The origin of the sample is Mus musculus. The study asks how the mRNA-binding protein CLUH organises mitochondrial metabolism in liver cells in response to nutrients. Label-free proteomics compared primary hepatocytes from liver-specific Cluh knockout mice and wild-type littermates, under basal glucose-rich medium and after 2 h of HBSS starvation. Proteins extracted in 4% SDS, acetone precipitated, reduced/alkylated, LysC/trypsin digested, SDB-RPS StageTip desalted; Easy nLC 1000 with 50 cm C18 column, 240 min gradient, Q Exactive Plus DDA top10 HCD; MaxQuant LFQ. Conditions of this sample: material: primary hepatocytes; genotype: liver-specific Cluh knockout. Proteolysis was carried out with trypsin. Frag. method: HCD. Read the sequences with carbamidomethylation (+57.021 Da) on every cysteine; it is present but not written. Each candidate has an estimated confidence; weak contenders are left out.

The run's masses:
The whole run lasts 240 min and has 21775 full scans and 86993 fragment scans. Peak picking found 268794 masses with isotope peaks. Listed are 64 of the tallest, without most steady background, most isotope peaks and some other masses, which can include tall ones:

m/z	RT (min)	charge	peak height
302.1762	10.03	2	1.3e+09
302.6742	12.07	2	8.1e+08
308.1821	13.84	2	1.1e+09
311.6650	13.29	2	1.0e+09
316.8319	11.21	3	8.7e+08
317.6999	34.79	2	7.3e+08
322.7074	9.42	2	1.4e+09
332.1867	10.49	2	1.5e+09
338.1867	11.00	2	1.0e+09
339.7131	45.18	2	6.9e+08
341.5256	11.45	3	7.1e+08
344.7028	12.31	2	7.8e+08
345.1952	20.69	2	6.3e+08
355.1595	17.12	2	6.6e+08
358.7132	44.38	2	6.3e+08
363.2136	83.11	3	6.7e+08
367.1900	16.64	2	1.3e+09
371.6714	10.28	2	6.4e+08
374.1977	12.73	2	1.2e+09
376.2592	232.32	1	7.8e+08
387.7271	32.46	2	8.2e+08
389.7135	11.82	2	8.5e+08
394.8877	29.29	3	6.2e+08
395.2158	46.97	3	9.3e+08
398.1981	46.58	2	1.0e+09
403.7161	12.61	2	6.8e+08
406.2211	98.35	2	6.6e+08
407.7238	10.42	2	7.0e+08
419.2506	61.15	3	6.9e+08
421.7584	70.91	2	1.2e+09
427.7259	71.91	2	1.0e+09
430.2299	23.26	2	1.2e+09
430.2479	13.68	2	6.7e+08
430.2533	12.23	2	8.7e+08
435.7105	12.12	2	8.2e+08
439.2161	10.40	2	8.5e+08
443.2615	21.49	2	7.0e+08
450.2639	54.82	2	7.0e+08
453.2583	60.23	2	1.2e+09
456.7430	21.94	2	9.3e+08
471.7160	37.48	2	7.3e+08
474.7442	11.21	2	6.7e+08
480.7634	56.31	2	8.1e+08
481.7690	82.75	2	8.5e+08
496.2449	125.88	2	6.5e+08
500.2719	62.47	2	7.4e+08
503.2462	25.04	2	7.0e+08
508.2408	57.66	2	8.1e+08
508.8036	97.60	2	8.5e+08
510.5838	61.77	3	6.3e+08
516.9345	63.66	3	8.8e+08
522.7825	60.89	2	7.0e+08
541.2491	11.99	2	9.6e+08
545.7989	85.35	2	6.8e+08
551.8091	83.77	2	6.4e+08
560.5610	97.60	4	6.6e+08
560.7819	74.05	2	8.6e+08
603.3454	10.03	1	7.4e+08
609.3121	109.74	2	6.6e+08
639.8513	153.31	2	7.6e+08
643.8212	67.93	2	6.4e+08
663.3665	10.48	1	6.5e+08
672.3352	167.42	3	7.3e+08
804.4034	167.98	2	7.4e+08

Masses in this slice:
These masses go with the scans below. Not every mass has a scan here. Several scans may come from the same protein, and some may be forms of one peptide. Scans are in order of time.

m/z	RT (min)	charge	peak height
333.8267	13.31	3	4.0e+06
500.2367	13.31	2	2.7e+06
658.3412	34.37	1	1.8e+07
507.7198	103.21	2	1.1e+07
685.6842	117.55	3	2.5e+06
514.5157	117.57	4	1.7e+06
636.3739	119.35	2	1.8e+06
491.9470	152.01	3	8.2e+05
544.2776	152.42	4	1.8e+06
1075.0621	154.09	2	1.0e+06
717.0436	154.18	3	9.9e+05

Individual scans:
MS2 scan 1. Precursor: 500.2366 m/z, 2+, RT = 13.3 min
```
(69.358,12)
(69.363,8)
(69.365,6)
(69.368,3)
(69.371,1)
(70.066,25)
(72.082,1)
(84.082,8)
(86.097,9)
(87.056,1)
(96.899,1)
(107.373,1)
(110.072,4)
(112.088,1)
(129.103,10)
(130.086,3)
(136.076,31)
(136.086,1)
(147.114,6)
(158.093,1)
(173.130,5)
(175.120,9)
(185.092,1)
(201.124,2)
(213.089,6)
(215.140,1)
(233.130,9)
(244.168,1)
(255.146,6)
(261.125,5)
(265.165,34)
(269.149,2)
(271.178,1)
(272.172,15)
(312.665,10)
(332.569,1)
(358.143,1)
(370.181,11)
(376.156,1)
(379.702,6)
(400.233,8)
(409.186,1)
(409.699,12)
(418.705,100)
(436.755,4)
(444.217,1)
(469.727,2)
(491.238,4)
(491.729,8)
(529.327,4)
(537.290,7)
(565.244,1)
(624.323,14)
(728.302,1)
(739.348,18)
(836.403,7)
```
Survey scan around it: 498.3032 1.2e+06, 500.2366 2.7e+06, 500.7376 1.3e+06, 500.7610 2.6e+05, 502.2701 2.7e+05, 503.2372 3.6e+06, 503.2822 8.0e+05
Annotated peaks: 70.066 P immonium; 110.072 H immonium; 112.088 R-NH3 immonium; 136.076 Y immonium; 158.093 y1-NH3+; 175.120 y1+; 185.092 int PD-CO; 213.089 int PD; 233.130 a2+; 255.146 y2-NH3+; 261.125 b2+; 269.149 y4++; 272.172 y2+; 312.665 y5++; 358.143 b3-H2O+; 370.181 y6++; 400.233 y3+; 409.699 y7-H2O++; 418.705 y7++; 491.729 parent-NH3++; 537.290 y4+; 624.323 y5+; 728.302 b6+; 739.348 y6+; 836.403 y7+
Interpretation: YPDSHQPR, 99%
From: HCLS1-associated protein X-1 (Hax1, O35387)

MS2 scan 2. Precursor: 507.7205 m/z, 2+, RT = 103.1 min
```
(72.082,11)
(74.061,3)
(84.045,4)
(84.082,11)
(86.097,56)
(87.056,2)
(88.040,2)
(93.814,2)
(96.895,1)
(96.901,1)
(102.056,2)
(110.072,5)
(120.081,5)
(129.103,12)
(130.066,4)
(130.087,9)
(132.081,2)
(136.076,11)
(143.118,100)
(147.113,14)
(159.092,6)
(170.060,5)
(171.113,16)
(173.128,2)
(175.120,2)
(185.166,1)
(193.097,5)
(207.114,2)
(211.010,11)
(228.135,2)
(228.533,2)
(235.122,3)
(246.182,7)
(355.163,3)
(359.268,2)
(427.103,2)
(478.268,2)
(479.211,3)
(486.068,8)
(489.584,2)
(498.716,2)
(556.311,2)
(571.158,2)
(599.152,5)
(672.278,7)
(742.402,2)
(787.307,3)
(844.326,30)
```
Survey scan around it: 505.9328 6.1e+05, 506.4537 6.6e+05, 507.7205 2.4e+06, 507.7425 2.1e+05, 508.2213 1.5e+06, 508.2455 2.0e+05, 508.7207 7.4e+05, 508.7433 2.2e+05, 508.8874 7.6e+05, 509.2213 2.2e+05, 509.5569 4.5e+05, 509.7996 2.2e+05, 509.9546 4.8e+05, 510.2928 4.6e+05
Annotated peaks: no assignments
Interpretation: unidentified

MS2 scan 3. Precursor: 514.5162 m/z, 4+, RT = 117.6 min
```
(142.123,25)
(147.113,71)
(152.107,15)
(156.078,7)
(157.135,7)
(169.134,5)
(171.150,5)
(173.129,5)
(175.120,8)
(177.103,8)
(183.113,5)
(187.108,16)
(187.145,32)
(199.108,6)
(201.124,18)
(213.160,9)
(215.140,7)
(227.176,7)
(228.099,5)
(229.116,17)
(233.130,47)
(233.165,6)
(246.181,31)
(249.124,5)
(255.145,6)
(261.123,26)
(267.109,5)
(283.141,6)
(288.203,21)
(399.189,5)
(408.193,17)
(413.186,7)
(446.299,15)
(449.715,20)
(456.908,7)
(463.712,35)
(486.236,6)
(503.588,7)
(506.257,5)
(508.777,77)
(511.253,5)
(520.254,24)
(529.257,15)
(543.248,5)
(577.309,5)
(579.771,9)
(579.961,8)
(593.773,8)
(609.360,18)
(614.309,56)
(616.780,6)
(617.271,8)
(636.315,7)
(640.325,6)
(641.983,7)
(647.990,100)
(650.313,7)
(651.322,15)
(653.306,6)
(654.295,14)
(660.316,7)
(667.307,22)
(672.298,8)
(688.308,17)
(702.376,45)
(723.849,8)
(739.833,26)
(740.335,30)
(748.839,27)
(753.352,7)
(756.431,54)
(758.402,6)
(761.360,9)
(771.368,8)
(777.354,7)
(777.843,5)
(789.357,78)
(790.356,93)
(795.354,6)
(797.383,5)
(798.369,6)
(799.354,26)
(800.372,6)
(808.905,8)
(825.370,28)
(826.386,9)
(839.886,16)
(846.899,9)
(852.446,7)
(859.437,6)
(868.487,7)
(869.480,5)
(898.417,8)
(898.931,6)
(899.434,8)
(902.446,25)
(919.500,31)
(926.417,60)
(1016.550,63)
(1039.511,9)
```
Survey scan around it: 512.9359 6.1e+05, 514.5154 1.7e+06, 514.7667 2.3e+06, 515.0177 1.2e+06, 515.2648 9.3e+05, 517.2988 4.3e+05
Annotated peaks: 147.113 y1+; 173.129 y3++; 187.145 a2+; 215.140 b2+; 246.181 y2+; 408.193 int PYF; 446.299 y4+; 508.777 y8++; 511.253 b9-H2O++; 520.254 b9++; 577.309 y9++; 609.360 y5+; 614.309 y15+++; 647.990 y16+++; 650.313 b11++; 723.849 b12++; 756.431 y6+; 846.899 b14-H2O++; 902.446 b8+; 919.500 y7+; 1016.550 y8+; 1039.511 b9+
Interpretation: LTAREAMEHPYFYTVVK, 99%
From: Casein kinase II subunit alpha (Csnk2a1, Q60737)

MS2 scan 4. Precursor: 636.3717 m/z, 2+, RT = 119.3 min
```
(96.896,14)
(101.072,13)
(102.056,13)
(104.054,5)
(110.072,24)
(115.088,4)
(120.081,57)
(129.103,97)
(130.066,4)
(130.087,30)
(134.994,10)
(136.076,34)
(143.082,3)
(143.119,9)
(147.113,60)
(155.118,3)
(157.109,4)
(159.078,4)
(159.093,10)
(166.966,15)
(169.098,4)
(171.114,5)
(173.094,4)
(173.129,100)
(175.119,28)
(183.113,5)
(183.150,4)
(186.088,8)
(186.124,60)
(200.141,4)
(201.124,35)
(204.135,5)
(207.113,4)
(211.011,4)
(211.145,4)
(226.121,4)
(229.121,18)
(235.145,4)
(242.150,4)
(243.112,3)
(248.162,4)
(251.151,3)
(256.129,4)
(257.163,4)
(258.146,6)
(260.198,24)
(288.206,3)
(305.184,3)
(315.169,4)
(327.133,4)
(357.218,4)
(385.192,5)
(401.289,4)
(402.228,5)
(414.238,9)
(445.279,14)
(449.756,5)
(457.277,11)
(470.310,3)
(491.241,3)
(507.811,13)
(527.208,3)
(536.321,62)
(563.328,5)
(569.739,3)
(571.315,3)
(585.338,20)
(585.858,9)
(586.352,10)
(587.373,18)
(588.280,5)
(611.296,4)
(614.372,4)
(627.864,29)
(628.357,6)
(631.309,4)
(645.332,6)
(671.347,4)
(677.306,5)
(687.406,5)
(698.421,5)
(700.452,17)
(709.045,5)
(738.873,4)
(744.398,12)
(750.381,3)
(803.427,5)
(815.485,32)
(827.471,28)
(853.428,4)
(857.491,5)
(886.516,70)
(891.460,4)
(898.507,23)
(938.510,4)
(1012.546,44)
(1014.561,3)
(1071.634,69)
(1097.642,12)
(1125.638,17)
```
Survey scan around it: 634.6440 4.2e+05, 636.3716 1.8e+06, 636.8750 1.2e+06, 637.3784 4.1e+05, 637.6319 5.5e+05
Annotated peaks: 102.056 E immonium; 129.103 y1-H2O+; 130.087 y1-NH3+; 147.113 y1+; 260.198 y2+; 414.238 b7++; 445.279 y4+; 449.756 b8++; 470.310 b4+; 585.338 b5+; 627.864 parent-NH3++; 687.406 y6+; 698.421 b6+; 827.471 b7+; 898.507 b8+; 1012.546 b9+; 1097.642 a10+; 1125.638 b10+
Interpretation: RSLLDLEANIK, 99%
From: 2-Hydroxyacid oxidase 2 (Hao2, Q9NYQ2)

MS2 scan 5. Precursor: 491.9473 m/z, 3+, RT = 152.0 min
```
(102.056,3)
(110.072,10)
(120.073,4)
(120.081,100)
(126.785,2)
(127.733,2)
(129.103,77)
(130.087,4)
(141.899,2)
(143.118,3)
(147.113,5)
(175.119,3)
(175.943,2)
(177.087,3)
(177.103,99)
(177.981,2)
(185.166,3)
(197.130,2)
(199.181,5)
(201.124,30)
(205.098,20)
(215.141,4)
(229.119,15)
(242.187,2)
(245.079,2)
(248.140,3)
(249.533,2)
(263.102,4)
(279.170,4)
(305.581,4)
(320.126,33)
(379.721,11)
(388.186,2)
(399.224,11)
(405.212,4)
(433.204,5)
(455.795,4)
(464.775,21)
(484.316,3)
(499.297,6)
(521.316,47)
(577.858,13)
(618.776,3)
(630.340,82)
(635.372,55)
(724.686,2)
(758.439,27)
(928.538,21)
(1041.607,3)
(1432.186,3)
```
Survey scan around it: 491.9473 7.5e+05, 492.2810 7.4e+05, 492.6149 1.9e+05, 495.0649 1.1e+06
Annotated peaks: 120.081 F immonium; 177.103 a2+; 197.130 int PV; 201.124 int DI-CO; 205.098 b2+; 229.119 int DI; 242.187 int IK; 263.102 int FD; 320.126 b3+; 379.721 y6++; 399.224 int DILG; 405.212 a4+; 433.204 b4+; 464.775 y8++; 521.316 y9++; 577.858 y10++; 630.340 y5+; 635.372 y11++; 758.439 y6+; 928.538 y8+
Interpretation: GFDILGIKPVQRM, 99%
From: Arginine--tRNA ligase, cytoplasmic (Rars1, Q9D0I9)

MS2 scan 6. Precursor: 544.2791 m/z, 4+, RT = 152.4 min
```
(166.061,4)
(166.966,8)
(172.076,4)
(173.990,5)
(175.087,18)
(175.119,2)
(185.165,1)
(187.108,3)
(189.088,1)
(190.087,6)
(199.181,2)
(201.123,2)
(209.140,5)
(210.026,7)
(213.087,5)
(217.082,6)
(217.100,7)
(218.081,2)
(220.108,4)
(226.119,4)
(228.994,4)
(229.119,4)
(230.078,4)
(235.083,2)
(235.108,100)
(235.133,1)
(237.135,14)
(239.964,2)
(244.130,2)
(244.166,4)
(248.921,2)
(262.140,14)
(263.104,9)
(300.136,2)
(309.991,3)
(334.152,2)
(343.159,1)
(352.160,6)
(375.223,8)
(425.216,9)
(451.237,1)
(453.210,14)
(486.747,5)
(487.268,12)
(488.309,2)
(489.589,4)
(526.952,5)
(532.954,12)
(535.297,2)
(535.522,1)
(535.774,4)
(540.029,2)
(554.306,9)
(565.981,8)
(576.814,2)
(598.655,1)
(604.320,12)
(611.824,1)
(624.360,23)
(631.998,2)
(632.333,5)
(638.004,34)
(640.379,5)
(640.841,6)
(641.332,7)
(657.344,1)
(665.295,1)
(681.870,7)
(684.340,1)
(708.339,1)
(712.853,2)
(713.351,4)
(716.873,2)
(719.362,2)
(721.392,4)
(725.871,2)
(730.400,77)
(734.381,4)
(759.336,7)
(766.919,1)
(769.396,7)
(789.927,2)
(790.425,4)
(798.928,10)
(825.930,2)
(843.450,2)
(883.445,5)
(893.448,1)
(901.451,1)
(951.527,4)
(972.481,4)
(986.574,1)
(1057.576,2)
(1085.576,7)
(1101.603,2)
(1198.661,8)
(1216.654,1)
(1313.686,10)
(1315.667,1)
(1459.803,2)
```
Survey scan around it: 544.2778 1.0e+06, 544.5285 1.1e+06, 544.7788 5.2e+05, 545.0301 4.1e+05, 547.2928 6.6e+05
Annotated peaks: 244.130 y2-H2O+; 262.140 y2+; 352.160 int DVH; 375.223 y3+; 453.210 int TDVH; 487.268 y13+++; 488.309 y4+; 532.954 y14+++; 565.981 y15+++; 604.320 y16+++; 624.360 y11++; 681.870 y12++; 721.392 y13-H2O++; 730.400 y13++; 789.927 y14-H2O++; 790.425 y14-H2O++ isotope; 798.928 y14++; 1459.803 y13+
Interpretation: NFTDVHPDYGARIQALLDK picked at isotope +1, 85% or anything else, 15%
From: Catalase (Cat, P24270)

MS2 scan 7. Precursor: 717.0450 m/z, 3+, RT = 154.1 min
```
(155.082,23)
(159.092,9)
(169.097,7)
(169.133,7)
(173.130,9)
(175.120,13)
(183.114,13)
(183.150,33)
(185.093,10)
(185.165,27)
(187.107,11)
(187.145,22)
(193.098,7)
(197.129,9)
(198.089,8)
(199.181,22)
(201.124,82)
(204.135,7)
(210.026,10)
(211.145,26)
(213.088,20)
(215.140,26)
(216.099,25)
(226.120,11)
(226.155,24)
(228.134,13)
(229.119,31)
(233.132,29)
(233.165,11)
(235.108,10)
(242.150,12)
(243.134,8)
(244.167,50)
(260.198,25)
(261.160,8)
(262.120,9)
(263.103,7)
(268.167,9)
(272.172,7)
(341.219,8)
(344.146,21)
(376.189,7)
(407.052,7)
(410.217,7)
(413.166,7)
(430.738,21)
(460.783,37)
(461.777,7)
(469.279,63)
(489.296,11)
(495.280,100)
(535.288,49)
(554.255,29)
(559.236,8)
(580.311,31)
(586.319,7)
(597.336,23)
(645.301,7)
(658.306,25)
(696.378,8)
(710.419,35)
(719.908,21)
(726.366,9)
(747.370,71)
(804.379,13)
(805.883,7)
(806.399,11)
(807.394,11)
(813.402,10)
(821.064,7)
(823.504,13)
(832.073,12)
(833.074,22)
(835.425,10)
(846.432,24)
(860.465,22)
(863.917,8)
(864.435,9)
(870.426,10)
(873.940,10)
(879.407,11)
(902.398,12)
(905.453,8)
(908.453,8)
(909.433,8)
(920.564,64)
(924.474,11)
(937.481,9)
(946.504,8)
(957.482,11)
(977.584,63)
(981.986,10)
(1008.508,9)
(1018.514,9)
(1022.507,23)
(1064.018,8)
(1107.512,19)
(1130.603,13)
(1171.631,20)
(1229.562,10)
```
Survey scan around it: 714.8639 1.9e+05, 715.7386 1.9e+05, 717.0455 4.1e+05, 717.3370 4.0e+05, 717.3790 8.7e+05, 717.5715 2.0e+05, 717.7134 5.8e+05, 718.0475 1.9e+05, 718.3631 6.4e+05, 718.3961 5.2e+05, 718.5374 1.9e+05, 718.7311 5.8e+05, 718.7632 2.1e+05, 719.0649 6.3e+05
Annotated peaks: 201.124 a2+; 226.155 y2-H2O+; 228.134 int GLG; 229.119 b2+; 244.167 y2+; 268.167 int LGP; 344.146 b3+; 413.166 b4-H2O+; 460.783 y8++; 469.279 y4+; 489.296 y9++; 559.236 b5+; 580.311 y5-NH3+; 597.336 y5+; 658.306 b6+; 710.419 y6+; 823.504 y7+; 920.564 y8+; 977.584 y9+; 1229.562 b12+
Interpretation: DLDSQVSQEGLGPLLQPQPK, 99%
From: HCLS1-associated protein X-1 (Hax1, O35387)

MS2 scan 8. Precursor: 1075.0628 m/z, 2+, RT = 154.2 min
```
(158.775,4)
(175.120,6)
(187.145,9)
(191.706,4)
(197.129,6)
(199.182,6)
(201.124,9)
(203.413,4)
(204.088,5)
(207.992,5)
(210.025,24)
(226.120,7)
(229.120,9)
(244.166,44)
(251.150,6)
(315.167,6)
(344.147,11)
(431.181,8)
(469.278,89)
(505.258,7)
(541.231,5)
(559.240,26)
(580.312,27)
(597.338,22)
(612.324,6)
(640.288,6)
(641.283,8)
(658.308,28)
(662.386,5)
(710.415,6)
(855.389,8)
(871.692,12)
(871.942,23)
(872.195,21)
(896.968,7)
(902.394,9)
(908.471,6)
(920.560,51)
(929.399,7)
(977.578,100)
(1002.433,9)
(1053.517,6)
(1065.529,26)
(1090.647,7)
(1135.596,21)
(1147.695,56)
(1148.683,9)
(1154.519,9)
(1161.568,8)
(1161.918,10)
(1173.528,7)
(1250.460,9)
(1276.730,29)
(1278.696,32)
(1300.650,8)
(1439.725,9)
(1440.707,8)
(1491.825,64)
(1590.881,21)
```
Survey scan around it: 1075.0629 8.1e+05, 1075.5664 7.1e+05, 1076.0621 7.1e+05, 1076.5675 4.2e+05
The same neutral mass as scan 7, at another charge and at about the same time. The peaks in common include that scan's b5+, b6+, y2+, y4+, y5+, y6+, y8+ and y9+.
Annotated peaks: 201.124 a2+; 226.120 int QP; 229.120 b2+; 244.166 y2+; 315.167 int SQV; 344.147 b3+; 431.181 b4+; 469.278 y4+; 541.231 b5-H2O+; 559.240 b5+; 580.312 y5-NH3+; 597.338 y5+; 640.288 b6-H2O+; 641.283 b6-NH3+; 658.308 b6+; 710.415 y6+; 855.389 b8-H2O+; 920.560 y8+; 977.578 y9+; 1002.433 b9+; 1090.647 y10+; 1147.695 y11+; 1154.519 b11-H2O+; 1276.730 y12+; 1439.725 b14+; 1491.825 y14+; 1590.881 y15+
Interpretation: DLDSQVSQEGLGPLLQPQPK, 99%
From: HCLS1-associated protein X-1 (Hax1, O35387)

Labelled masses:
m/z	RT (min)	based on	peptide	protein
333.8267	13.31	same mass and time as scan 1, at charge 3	YPDSHQPR	Hax1
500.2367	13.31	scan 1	YPDSHQPR	Hax1
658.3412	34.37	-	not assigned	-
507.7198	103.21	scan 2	not assigned	-
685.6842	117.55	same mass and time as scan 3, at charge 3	LTAREAMEHPYFYTVVK	Csnk2a1
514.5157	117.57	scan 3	LTAREAMEHPYFYTVVK	Csnk2a1
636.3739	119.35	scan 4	RSLLDLEANIK	Hao2
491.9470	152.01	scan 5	GFDILGIKPVQRM	Rars1
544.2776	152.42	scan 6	NFTDVHPDYGARIQALLDK picked at isotope +1	Cat
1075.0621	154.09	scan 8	DLDSQVSQEGLGPLLQPQPK	Hax1
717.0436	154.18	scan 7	DLDSQVSQEGLGPLLQPQPK	Hax1

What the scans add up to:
- Scans 1, 7 and 8: 2 peptides of HCLS1-associated protein X-1 (Hax1, O35387). These scans cover residues 133-140 and 187-206 of its 280 residues.